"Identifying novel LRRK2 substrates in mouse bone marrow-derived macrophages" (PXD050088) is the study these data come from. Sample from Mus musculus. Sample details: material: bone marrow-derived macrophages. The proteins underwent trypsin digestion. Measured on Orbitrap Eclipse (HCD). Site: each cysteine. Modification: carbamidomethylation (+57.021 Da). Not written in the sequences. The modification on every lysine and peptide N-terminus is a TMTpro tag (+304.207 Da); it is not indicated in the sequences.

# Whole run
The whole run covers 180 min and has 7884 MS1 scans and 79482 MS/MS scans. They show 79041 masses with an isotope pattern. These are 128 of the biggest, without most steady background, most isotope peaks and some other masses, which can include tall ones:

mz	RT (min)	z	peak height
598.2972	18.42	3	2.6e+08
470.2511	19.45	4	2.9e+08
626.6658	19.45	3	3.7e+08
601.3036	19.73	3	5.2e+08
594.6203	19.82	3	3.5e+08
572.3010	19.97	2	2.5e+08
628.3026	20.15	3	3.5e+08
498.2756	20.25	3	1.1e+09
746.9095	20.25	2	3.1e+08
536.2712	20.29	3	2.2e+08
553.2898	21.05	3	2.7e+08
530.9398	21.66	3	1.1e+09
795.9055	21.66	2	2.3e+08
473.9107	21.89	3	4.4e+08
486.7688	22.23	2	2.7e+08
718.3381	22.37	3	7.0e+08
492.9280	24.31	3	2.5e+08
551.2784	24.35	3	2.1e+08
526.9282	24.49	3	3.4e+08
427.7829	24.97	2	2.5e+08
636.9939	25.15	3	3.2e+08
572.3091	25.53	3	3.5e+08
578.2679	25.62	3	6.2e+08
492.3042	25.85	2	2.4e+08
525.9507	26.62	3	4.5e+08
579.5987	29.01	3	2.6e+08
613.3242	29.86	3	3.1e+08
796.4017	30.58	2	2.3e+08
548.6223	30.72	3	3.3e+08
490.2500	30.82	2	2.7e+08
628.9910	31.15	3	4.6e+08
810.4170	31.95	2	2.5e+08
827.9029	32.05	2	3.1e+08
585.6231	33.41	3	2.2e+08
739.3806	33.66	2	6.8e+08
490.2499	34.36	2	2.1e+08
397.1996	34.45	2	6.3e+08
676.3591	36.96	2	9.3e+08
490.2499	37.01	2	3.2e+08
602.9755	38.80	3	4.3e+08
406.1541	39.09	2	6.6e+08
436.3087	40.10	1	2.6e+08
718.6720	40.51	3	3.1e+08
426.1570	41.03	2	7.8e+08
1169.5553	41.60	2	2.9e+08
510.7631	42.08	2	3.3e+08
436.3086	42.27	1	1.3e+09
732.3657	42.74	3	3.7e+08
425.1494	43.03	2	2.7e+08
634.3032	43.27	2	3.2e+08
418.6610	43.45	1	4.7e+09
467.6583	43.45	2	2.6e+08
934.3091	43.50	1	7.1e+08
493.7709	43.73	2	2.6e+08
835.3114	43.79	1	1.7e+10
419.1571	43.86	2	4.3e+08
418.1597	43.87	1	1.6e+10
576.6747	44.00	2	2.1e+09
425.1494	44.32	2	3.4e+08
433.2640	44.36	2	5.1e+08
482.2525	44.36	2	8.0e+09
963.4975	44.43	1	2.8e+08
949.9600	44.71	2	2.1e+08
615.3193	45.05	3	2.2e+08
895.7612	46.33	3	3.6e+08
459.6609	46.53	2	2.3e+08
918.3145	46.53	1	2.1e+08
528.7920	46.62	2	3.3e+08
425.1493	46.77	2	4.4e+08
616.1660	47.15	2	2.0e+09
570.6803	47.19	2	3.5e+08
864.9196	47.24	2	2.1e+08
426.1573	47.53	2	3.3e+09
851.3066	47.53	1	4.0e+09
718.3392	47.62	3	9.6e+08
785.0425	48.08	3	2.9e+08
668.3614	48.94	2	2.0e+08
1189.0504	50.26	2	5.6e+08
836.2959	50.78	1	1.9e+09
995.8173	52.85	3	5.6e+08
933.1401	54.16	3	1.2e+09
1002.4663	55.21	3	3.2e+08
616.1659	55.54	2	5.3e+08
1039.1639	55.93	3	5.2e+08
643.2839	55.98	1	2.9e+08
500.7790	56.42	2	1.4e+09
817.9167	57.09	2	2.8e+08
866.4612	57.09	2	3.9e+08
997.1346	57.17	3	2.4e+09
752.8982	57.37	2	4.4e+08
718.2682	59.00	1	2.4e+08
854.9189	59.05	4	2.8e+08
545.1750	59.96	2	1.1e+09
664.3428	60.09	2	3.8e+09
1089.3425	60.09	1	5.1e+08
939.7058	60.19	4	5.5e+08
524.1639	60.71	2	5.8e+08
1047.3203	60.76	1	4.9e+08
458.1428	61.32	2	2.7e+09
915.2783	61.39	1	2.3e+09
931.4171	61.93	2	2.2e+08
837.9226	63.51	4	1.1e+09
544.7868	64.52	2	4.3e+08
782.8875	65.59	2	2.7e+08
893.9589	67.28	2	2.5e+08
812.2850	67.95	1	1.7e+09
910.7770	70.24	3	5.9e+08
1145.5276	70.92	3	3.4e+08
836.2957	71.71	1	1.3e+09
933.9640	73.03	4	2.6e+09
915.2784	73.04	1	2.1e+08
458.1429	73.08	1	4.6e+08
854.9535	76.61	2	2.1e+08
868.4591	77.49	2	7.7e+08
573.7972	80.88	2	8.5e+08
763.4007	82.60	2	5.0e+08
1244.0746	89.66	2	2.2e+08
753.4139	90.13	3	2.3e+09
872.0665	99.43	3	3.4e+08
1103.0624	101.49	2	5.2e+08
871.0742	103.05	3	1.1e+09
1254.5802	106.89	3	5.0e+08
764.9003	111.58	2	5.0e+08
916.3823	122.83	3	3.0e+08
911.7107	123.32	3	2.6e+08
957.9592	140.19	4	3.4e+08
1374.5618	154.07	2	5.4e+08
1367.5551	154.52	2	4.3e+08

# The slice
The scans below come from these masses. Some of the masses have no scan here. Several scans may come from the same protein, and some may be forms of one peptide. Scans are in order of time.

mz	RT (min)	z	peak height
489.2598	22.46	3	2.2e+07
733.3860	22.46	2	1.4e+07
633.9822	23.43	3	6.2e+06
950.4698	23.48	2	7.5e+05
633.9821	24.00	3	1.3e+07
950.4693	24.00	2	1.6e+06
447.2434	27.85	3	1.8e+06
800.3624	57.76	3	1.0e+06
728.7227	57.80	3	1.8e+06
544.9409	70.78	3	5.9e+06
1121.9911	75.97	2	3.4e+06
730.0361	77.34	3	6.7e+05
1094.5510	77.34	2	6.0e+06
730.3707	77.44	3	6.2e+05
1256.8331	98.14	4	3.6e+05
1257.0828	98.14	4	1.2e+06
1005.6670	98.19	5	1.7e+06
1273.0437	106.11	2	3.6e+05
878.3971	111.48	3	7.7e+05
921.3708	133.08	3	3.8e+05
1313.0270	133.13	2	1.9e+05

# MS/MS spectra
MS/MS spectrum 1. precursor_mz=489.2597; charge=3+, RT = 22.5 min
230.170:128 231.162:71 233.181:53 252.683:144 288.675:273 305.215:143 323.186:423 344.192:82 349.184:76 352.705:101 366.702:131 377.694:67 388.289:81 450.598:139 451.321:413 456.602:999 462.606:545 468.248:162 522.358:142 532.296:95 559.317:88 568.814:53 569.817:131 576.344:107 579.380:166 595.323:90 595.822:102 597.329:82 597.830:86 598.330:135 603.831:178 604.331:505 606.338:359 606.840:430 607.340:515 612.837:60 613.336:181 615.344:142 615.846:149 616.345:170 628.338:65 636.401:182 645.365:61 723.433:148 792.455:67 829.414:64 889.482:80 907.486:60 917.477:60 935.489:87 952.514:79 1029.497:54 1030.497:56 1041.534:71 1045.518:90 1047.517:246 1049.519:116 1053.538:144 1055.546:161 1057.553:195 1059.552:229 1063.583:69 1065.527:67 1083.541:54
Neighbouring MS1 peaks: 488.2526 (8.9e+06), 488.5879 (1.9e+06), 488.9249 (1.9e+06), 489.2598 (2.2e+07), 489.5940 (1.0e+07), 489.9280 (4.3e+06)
Peaks accounted for: 231.162 [b1(2+)], 288.675 [b2(2+)], 305.215 [cleaved tag], 323.186 [b3-98(2+)], 366.702 [b4-98(2+)], 451.321 [y1], 456.602 [parent-98(3+)], 522.358 [y2], 559.317 [b2-17], 576.344 [b2], 579.380 [y3], 636.401 [y4], 645.365 [b3-98], 723.433 [y5], 792.455 [y6-98], 907.486 [y7-98], 917.477 [b7-98]
Candidate: RDS[+79.9663]SGGAK
P(correct): 0.98
Also possible: none found

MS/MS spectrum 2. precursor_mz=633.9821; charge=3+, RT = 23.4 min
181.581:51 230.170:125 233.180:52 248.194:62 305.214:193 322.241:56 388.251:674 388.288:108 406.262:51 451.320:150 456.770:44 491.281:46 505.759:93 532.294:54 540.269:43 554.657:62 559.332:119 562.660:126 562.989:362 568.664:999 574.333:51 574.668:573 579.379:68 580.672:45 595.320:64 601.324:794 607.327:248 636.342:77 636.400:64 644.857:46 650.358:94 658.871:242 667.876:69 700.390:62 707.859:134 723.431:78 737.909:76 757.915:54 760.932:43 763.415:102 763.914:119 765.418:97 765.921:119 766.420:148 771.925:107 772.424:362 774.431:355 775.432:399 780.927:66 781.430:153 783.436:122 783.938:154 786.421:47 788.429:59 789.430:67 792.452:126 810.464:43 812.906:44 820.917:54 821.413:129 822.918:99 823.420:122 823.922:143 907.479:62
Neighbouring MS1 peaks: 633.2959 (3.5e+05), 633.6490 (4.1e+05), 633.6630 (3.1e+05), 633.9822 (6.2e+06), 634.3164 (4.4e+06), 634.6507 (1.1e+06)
Compared with scan 1, this peptide measures about 434.17 Da heavier. The peaks in common include that scan's y1, y3, y4 and y5. Shifted by that mass, divided by the ion's charge: that scan's b2(2+) to 505.759 (b5(2+) here).
Peaks accounted for: 305.214 [cleaved tag], 451.320 [y1], 456.770 [b5-98(2+)], 505.759 [b5(2+)], 532.294 [y8-98(2+)], 540.269 [b6-98(2+)], 579.379 [y3], 601.324 [parent-98(3+)], 636.400 [y4], 658.871 [y10-98(2+)], 707.859 [y10(2+)], 723.431 [y5], 792.452 [y6-98], 907.479 [y7-98]
Candidate: T[+79.9663]PRRDS[+79.9663]SGGAK
P(correct): 0.98
Also possible: none found

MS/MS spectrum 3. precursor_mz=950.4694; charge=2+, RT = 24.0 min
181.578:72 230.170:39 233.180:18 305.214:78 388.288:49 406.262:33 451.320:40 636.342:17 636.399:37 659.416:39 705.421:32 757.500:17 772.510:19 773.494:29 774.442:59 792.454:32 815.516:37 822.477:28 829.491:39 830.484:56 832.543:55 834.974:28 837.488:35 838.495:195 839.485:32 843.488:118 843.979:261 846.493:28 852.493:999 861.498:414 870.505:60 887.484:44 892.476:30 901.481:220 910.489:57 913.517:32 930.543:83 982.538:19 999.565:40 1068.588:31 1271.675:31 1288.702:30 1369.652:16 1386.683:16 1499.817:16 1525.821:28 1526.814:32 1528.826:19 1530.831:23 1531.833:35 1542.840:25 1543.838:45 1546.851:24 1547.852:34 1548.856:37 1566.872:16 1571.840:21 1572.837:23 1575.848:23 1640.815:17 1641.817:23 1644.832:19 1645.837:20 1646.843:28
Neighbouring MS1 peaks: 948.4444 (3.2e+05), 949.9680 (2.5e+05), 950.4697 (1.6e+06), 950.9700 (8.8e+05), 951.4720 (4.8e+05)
Peaks accounted for: 305.214 [cleaved tag], 406.262 [b1], 451.320 [y1], 636.399 [y4], 659.416 [b3], 705.421 [y5-98], 815.516 [b4], 901.481 [parent-98(2+)], 913.517 [b5-17], 930.543 [b5], 999.565 [b6-98]
Candidate: TPRRDS[+79.9663]S[+79.9663]GGAK
P(correct): 0.90
Also possible: none found

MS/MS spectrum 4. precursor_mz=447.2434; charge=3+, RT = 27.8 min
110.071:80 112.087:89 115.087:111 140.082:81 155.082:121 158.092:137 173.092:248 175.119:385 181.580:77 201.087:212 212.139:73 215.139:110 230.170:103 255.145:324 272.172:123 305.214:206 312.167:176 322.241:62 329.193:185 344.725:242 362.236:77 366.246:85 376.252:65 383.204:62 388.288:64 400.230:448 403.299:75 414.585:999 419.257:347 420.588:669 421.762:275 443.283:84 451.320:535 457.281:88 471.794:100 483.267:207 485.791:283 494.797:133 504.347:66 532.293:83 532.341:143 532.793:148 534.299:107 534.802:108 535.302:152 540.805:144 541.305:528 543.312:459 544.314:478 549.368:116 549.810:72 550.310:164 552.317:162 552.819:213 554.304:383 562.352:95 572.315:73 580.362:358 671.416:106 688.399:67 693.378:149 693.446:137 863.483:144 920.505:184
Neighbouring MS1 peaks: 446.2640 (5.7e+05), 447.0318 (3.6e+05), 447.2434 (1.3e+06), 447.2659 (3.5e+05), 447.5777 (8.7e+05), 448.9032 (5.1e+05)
Peaks accounted for: 112.087 [imm R-17], 155.082 [GP internal], 158.092 [y1-17], 175.119 [y1], 255.145 [y2-17], 272.172 [y2], 305.214 [cleaved tag], 312.167 [y3-17], 329.193 [y3], 344.725 [b4(2+)], 362.236 [b1], 383.204 [y4-17], 400.230 [y4], 414.585 [parent-98(3+)], 419.257 [b2], 421.762 [b6-98(2+)], 457.281 [b7-98(2+)], 483.267 [y5-98], 485.791 [b8-98(2+)], 504.347 [a3], 532.341 [b3], 554.304 [y6-98], 671.416 [b4-17]
Candidate: GGLRAT[+79.9663]AGPR
P(correct): 0.99
Also possible: none found

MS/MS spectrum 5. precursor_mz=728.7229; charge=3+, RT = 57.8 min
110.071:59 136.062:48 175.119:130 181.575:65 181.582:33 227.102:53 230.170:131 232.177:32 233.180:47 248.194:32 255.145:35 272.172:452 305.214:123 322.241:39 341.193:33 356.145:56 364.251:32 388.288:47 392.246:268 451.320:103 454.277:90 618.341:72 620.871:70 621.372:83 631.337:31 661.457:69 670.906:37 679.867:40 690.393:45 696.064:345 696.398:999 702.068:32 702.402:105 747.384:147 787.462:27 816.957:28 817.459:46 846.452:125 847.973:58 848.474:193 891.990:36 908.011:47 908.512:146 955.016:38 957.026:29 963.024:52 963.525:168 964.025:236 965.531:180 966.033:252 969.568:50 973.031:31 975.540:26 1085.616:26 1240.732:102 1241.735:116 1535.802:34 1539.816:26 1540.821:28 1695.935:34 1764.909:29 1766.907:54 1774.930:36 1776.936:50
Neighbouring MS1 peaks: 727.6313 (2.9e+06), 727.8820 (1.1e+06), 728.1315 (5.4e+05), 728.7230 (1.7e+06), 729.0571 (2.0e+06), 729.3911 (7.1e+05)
Peaks accounted for: 175.119 [y1], 255.145 [y2-17], 272.172 [y2], 305.214 [cleaved tag], 341.193 [y3-98], 356.145 [PEE internal], 364.251 [a1], 392.246 [b1], 454.277 [y4-98], 618.341 [b3], 620.871 [y8-98(2+)], 621.372 [y8-98(2+) iso1], 696.064 [parent-98(3+)], 747.384 [b4], 787.462 [PKQE internal], 816.957 [b9(2+)], 817.459 [b9(2+) iso1], 846.452 [b5], 847.973 [y12-98(2+)], 908.011 [b11-98(2+)], 1240.732 [y8-98], 1241.735 [y8-98 iso1]
Candidate: SPEEVPKQEIS[+79.9663]PR
P(correct): 0.99
Also possible: none found

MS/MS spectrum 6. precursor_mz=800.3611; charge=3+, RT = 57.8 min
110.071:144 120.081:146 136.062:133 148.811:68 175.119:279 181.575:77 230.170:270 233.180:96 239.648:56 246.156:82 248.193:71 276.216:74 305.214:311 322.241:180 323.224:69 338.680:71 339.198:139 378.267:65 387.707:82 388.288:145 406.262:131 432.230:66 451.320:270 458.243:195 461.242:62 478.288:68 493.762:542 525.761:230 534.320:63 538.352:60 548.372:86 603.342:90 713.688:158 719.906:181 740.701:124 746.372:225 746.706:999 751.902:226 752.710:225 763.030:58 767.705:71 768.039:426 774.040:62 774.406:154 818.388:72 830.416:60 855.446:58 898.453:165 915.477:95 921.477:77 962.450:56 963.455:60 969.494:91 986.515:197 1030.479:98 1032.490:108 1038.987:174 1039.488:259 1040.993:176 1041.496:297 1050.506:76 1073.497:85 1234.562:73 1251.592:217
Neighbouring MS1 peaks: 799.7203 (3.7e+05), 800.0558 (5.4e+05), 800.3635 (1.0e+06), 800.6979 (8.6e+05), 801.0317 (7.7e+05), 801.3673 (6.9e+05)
Peaks accounted for: 120.081 [imm F], 175.119 [y1], 239.648 [y3(2+)], 305.214 [cleaved tag], 378.267 [a1], 406.262 [b1], 478.288 [y3], 493.762 [y9-64(2+)], 525.761 [y9(2+)], 534.320 [b2], 603.342 [b3-98], 767.705 [parent-98(3+)], 774.406 [b5-98], 915.477 [y8-64], 921.477 [b6-98], 962.450 [y8-17], 963.455 [y8-17 iso1], 986.515 [y9-64], 1050.506 [y9], 1251.592 [b9-98]
Candidate: TQS[+79.9663]GNFNTDAPGM[+15.9949]AEFRR
P(correct): 0.99
Also possible: none found

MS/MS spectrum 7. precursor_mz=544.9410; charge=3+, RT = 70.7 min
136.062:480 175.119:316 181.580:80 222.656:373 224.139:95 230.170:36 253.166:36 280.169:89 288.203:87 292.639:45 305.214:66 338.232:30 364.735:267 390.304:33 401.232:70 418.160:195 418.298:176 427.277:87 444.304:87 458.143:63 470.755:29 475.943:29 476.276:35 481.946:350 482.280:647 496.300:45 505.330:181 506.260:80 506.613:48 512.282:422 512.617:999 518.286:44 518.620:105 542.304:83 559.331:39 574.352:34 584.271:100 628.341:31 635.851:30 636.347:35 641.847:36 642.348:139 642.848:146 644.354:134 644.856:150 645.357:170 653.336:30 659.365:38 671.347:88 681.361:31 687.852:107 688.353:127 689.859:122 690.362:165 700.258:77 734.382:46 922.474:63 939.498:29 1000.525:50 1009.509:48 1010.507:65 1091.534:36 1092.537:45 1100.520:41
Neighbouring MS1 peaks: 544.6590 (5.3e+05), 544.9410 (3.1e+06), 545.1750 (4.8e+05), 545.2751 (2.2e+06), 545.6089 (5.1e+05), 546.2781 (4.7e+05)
Peaks accounted for: 175.119 [y1], 222.656 [y3(2+)], 280.169 [y4(2+)], 305.214 [cleaved tag], 390.304 [a1], 401.232 [y6(2+)], 418.298 [b1], 427.277 [y3-17], 444.304 [y3], 505.330 [b2], 512.282 [parent-98(3+)], 542.304 [y4-17], 559.331 [y4], 671.347 [y5-17], 734.382 [b4-98], 1091.534 [b7-98], 1092.537 [b7-98 iso1]
Candidate: LSCS[+79.9663]LEDLRR
P(correct): 0.98
Also possible: none found

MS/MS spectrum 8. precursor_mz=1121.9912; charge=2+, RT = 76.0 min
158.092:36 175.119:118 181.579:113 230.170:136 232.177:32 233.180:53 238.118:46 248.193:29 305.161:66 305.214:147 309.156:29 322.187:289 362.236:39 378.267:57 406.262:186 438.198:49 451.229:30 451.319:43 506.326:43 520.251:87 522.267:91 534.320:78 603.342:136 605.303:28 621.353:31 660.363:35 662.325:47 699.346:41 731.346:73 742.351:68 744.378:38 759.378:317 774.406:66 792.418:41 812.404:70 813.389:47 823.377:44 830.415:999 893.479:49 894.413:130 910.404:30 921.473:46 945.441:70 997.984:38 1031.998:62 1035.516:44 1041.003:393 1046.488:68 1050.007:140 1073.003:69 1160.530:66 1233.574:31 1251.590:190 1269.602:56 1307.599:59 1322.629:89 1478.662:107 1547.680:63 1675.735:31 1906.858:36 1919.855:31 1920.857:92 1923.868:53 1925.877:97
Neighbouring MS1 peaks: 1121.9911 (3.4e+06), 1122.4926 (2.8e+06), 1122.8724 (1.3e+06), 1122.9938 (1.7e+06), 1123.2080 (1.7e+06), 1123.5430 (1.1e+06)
Compared with scan 6, the neutral mass is about 156.09 Da lighter. Recurring here: scan 6's b1, b2 and y1. Shifted by that mass: scan 6's y3 to 322.187 (y2 here), y9 to 894.413 (y8 here).
Peaks accounted for: 158.092 [y1-17], 175.119 [y1], 305.161 [y2-17], 305.214 [cleaved tag], 322.187 [y2], 378.267 [a1], 406.262 [b1], 451.229 [y3], 506.326 [a2], 522.267 [y4], 534.320 [b2], 603.342 [b3-98], 605.303 [y5-64], 660.363 [b4-98], 662.325 [y6-64], 759.378 [y7-64], 774.406 [b5-98], 823.377 [y7], 830.415 [y8-64], 894.413 [y8], 921.473 [b6-98], 945.441 [y9-64], 1035.516 [b7-98], 1046.488 [y10-64], 1073.003 [parent-98(2+)], 1160.530 [y11-64], 1251.590 [b9-98], 1307.599 [y12-64], 1322.629 [b10-98], 1478.662 [y14-64]
Candidate: TQS[+79.9663]GNFNTDAPGM[+15.9949]AEFR
P(correct): 0.90
Also possible: TQSGNFNT[+79.9663]DAPGM[+15.9949]AEFR (prob. 0.05)

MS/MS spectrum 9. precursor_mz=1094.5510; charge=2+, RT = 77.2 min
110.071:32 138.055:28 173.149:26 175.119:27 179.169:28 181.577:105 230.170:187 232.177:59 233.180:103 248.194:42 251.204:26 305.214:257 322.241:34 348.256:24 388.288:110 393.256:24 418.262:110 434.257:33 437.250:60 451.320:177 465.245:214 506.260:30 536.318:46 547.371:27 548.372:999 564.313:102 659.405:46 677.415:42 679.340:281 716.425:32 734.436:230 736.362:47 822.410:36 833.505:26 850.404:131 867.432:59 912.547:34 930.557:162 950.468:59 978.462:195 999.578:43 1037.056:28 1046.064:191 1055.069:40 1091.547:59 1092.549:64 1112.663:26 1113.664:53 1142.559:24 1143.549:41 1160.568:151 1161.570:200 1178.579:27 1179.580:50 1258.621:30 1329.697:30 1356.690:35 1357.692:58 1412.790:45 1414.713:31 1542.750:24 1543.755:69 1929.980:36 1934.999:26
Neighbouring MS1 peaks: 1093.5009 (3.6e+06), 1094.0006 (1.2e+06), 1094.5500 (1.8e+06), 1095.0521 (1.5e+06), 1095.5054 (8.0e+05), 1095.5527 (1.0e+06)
Peaks accounted for: 305.214 [cleaved tag], 437.250 [a1], 451.320 [y1], 465.245 [b1], 536.318 [a2], 548.372 [y2], 564.313 [b2], 659.405 [y3-18], 677.415 [y3], 679.340 [b3], 716.425 [y4-18], 734.436 [y4], 736.362 [b4], 822.410 [a5], 833.505 [y5], 850.404 [b5], 912.547 [y6-18], 930.557 [y6], 950.468 [a6], 978.462 [b6], 999.578 [y7-98], 1091.547 [b7], 1092.549 [b7 iso1], 1112.663 [y8-98], 1160.568 [b8-98], 1161.570 [b8-98 iso1], 1356.690 [b10-98], 1542.750 [b12-98]
Candidate: CVDGNQLS[+79.9663]PVGEPK
P(correct): 0.99
Also possible: none found

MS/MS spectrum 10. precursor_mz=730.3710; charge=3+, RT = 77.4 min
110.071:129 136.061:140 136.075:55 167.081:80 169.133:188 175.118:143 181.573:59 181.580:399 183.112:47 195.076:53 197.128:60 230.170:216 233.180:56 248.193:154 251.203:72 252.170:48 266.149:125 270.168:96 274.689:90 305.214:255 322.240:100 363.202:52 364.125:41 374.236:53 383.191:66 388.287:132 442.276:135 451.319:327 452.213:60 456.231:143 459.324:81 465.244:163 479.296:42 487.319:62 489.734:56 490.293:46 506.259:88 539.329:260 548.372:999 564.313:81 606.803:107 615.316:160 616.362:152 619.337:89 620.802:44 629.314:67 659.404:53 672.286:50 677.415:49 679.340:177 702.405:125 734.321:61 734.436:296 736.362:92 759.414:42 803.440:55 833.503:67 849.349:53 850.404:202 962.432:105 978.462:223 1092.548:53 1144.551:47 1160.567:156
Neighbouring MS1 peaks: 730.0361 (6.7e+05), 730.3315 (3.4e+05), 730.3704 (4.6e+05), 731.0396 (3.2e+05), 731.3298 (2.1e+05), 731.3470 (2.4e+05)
Peaks accounted for: 274.689 [y2(2+)], 305.214 [cleaved tag], 364.125 [S[+79.9663]PV internal], 383.191 [PVGE internal], 451.319 [y1], 465.244 [b1], 548.372 [y2], 564.313 [b2], 659.404 [y3-18], 677.415 [y3], 679.340 [b3], 734.436 [y4], 736.362 [b4], 833.503 [y5], 850.404 [b5], 978.462 [b6], 1160.567 [b8-98]
Candidate: CVDGNQLS[+79.9663]PVGEPK picked at isotope +1
P(correct): 0.99
Also possible: none found

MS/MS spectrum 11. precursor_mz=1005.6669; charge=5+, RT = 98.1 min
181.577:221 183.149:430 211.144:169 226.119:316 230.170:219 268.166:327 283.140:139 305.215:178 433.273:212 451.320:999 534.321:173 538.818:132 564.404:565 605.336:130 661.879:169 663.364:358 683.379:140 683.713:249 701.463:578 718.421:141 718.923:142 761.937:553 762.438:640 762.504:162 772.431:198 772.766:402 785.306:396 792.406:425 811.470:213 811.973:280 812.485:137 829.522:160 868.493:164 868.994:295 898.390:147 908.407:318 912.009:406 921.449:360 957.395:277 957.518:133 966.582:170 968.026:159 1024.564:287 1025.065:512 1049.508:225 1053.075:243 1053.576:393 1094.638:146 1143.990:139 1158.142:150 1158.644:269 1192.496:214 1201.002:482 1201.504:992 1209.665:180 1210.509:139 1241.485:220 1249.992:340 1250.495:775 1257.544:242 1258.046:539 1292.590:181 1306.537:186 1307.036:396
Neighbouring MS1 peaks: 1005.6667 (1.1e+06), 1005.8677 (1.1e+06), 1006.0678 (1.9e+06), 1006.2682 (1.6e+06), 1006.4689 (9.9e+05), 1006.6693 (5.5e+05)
Peaks accounted for: 183.149 [IP-28 internal], 211.144 [IP internal], 226.119 [PQ internal], 268.166 [PLG internal], 283.140 [GPQ internal], 305.215 [cleaved tag], 433.273 [b2], 451.320 [y1], 534.321 [b3], 564.404 [y2], 605.336 [y7(2+)], 661.879 [y8(2+)], 663.364 [b4], 683.379 [y15(3+)], 683.713 [y15(3+) iso1], 701.463 [y3], 718.421 [y9(2+)], 718.923 [y9(2+) iso1], 761.937 [y10(2+)], 762.438 [y10(2+) iso1], 772.431 [y18(3+)], 772.766 [y18(3+) iso1], 792.406 [b5], 811.470 [y11(2+)], 811.973 [y11(2+) iso1], 829.522 [y4], 868.493 [y12(2+)], 868.994 [y12(2+) iso1], 912.009 [y13(2+)], 921.449 [b6], 966.582 [y5], 1024.564 [y15(2+)], 1025.065 [y15(2+) iso1], 1049.508 [b7], 1053.075 [y16(2+)], 1053.576 [y16(2+) iso1], 1094.638 [y6], 1158.142 [y18(2+)], 1158.644 [y18(2+) iso1], 1209.665 [y7], 1249.992 [b20-98(2+)], 1250.495 [b20-98(2+) iso1], 1292.590 [b9], 1306.537 [b21-98(2+)], 1307.036 [b21-98(2+) iso1]
Candidate: GATEEEQQDS[+79.9663]GS[+79.9663]EPRGDEDDIPLGPQSNVSLLDQHQHLK
P(correct): 0.99
Also possible: none found

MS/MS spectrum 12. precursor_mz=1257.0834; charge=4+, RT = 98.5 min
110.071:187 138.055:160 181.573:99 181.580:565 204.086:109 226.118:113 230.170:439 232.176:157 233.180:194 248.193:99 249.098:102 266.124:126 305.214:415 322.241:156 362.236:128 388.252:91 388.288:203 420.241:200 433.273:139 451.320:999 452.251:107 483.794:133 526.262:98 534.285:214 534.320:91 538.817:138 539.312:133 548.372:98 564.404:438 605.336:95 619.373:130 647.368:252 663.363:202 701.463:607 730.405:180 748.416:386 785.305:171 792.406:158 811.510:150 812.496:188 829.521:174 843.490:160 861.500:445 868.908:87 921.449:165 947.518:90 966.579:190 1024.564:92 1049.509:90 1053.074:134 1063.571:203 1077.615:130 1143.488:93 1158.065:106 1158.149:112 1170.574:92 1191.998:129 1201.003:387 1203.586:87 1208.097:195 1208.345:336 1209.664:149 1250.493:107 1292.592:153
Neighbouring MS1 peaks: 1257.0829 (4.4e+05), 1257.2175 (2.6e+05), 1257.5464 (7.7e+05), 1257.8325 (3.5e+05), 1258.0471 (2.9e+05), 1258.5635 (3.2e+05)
Peaks accounted for: 110.071 [imm H], 305.214 [cleaved tag], 362.236 [b1], 433.273 [b2], 451.320 [y1], 483.794 [y5(2+)], 526.262 [PQSNV internal], 534.320 [b3], 539.312 [y6-17(2+)], 564.404 [y2], 605.336 [y7(2+)], 663.363 [b4], 701.463 [y3], 792.406 [b5], 811.510 [y4-18], 812.496 [y4-17], 829.521 [y4], 921.449 [b6], 966.579 [y5], 1024.564 [y15(2+)], 1049.509 [b7], 1053.074 [y16(2+)], 1077.615 [y6-17], 1158.149 [y18(2+)], 1209.664 [y7], 1292.592 [b9]
Candidate: GATEEEQQDS[+79.9663]GS[+79.9663]EPRGDEDDIPLGPQSNVSLLDQHQHLK picked at isotope +1
P(correct): 0.80
Also possible: none found

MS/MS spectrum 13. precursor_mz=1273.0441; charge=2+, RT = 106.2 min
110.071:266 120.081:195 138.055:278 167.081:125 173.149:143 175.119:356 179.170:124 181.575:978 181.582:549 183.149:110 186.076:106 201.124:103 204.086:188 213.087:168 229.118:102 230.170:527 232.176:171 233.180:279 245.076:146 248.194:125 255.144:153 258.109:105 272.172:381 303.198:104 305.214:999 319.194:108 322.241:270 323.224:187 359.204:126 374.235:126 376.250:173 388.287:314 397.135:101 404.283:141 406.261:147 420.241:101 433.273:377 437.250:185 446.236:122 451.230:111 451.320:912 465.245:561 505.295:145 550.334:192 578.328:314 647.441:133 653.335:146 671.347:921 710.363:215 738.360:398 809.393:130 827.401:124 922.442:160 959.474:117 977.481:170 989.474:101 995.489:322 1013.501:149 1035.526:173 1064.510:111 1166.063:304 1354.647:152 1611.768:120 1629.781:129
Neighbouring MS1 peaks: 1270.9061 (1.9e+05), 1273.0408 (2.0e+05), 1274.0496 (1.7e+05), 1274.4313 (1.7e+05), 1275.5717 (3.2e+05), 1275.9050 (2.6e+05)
Peaks accounted for: 175.119 [y1], 255.144 [y2-17], 272.172 [y2], 305.214 [cleaved tag], 359.204 [y3], 437.250 [a1], 446.236 [y4], 465.245 [b1], 550.334 [a2], 578.328 [b2], 653.335 [y6-18], 671.347 [y6], 710.363 [a3], 738.360 [b3], 827.401 [y8-98], 922.442 [b5], 995.489 [y10-98], 1035.526 [b6], 1354.647 [b9-98]
Candidate: CICPSLSYS[+79.9663]PASS[+79.9663]PQSSPR
P(correct): 0.70
Also possible: CICPSLS[+79.9663]YSPASS[+79.9663]PQSSPR (prob. 0.15); CICPSLSYS[+79.9663]PAS[+79.9663]SPQSSPR (prob. 0.05)

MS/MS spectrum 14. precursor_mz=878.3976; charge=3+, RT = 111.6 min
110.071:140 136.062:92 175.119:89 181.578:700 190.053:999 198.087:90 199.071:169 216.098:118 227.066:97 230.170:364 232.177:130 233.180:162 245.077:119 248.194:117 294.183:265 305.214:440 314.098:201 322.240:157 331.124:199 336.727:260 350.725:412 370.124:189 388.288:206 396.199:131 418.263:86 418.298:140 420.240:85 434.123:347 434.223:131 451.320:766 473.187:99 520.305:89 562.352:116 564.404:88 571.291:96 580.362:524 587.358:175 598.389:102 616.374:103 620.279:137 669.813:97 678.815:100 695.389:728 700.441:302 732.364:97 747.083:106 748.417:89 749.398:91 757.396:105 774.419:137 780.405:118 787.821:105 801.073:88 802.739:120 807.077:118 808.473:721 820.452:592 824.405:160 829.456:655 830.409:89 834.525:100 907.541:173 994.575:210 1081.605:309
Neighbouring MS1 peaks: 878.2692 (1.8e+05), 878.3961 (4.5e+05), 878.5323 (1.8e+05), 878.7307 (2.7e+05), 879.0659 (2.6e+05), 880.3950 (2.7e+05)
Peaks accounted for: 294.183 [b3-98(2+)], 305.214 [cleaved tag], 350.725 [b4-98(2+)], 434.223 [b5-98(2+)], 451.320 [y1], 562.352 [y2-18], 580.362 [y2], 587.358 [b3-98], 695.389 [y3], 700.441 [b4-98], 780.405 [b4-18], 808.473 [y4], 907.541 [y5], 994.575 [y6], 1081.605 [y7]
Candidate: RGS[+79.9663]IS[+79.9663]SM[+15.9949]S[+79.9663]SVSSVLDEK
P(correct): 0.35
Also possible: RGS[+79.9663]IS[+79.9663]SM[+15.9949]SS[+79.9663]VSSVLDEK (prob. 0.35); RGS[+79.9663]IS[+79.9663]S[+79.9663]M[+15.9949]SSVSSVLDEK (prob. 0.20)

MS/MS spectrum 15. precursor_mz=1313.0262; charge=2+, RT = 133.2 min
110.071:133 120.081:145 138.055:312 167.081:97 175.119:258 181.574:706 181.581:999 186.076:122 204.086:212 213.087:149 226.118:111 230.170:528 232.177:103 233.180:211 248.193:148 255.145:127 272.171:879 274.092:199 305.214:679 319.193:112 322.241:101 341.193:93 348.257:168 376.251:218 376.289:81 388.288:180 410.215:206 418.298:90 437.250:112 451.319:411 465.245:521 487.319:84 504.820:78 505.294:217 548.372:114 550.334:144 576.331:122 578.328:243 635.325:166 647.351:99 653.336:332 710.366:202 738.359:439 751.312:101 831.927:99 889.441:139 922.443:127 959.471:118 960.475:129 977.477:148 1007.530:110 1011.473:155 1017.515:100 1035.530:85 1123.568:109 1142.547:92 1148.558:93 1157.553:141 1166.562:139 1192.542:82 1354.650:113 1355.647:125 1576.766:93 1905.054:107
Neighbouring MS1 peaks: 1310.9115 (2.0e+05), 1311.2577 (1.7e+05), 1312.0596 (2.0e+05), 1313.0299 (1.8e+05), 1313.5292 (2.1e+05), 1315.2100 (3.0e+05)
Peaks accounted for: 175.119 [y1], 255.145 [y2-17], 272.171 [y2], 305.214 [cleaved tag], 341.193 [y3-98], 437.250 [a1], 465.245 [b1], 550.334 [a2], 578.328 [b2], 653.336 [y6-98], 710.366 [a3], 738.359 [b3], 751.312 [y6], 922.443 [b5], 1007.530 [a6], 1017.515 [b6-18], 1035.530 [b6], 1354.650 [b9-98], 1355.647 [b9-98 iso1]
Candidate: CICPSLSYS[+79.9663]PASS[+79.9663]PQSS[+79.9663]PR
P(correct): 0.50
Also possible: CICPSLS[+79.9663]YSPASS[+79.9663]PQSS[+79.9663]PR (prob. 0.20); CICPSLSYSPAS[+79.9663]S[+79.9663]PQSS[+79.9663]PR (prob. 0.05); CICPSLSYS[+79.9663]PAS[+79.9663]SPQSS[+79.9663]PR (prob. 0.05)

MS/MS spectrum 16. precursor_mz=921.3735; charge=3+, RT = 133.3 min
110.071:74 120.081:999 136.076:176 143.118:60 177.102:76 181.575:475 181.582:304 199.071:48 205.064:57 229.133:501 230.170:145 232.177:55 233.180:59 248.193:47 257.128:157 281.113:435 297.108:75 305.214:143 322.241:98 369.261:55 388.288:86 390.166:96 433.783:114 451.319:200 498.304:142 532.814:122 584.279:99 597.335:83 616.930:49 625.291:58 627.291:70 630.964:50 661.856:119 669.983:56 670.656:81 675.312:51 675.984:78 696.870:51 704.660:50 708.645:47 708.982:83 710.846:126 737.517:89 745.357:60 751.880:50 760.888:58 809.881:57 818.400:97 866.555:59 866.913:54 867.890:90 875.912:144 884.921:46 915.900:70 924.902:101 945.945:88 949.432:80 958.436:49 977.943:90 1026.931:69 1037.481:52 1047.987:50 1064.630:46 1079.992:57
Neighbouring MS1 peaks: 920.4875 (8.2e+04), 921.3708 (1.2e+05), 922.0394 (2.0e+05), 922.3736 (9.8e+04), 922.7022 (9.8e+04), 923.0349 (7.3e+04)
Peaks accounted for: none
Candidate: none found

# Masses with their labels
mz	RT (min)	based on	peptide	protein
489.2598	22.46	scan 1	RDS[+79.9663]SGGAK	Prkab1
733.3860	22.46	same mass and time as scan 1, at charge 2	RDS[+79.9663]SGGAK	Prkab1
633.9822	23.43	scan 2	T[+79.9663]PRRDS[+79.9663]SGGAK	Prkab1
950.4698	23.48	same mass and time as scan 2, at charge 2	T[+79.9663]PRRDS[+79.9663]SGGAK	Prkab1
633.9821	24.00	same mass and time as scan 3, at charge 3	TPRRDS[+79.9663]S[+79.9663]GGAK	Prkab1
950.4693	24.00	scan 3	TPRRDS[+79.9663]S[+79.9663]GGAK	Prkab1
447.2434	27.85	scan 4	GGLRAT[+79.9663]AGPR	Ppfibp2
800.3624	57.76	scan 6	TQS[+79.9663]GNFNTDAPGM[+15.9949]AEFRR	Ppfibp2
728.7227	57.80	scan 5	SPEEVPKQEIS[+79.9663]PR	Ppfibp2
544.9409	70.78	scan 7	LSCS[+79.9663]LEDLRR	Ppfibp2
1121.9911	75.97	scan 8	TQS[+79.9663]GNFNTDAPGM[+15.9949]AEFR (site uncertain)	Ppfibp2
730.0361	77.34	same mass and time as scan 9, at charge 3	CVDGNQLS[+79.9663]PVGEPK	Ppfibp2
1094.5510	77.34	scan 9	CVDGNQLS[+79.9663]PVGEPK	Ppfibp2
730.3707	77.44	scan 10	CVDGNQLS[+79.9663]PVGEPK picked at isotope +1	Ppfibp2
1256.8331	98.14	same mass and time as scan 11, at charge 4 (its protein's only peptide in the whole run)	GATEEEQQDS[+79.9663]GS[+79.9663]EPRGDEDDIPLGPQSNVSLLDQHQHLK	Ddx41 (rests on one peptide)
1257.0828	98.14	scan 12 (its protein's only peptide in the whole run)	GATEEEQQDS[+79.9663]GS[+79.9663]EPRGDEDDIPLGPQSNVSLLDQHQHLK picked at isotope +1 (uncertain)	Ddx41, if the peptide is right (rests on one peptide)
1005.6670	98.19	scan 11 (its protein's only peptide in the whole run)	GATEEEQQDS[+79.9663]GS[+79.9663]EPRGDEDDIPLGPQSNVSLLDQHQHLK	Ddx41 (rests on one peptide)
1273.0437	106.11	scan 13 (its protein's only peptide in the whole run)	CICPSLSYS[+79.9663]PASS[+79.9663]PQSSPR (site uncertain)	Camkk2 (rests on one peptide)
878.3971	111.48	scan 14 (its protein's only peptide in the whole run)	RGS[+79.9663]IS[+79.9663]SM[+15.9949]S[+79.9663]SVSSVLDEK (site uncertain)	Rbsn (rests on one peptide)
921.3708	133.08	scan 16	unknown	-
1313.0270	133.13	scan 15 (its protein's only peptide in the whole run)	CICPSLSYS[+79.9663]PASS[+79.9663]PQSS[+79.9663]PR (site uncertain)	Camkk2 (rests on one peptide)

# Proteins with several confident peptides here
- Scans 1, 2 and 3: 2 peptides of 5'-AMP-activated protein kinase subunit beta-1 (Prkab1, Q9R078). These scans cover residues 19-29 of its 270 residues.
- Scans 4, 5, 6, 7, 8, 9 and 10: 6 peptides of Liprin-beta-2 (Ppfibp2, O35711). These scans cover residues 347-359, 383-392, 398-411 and 516-543 of its 882 residues.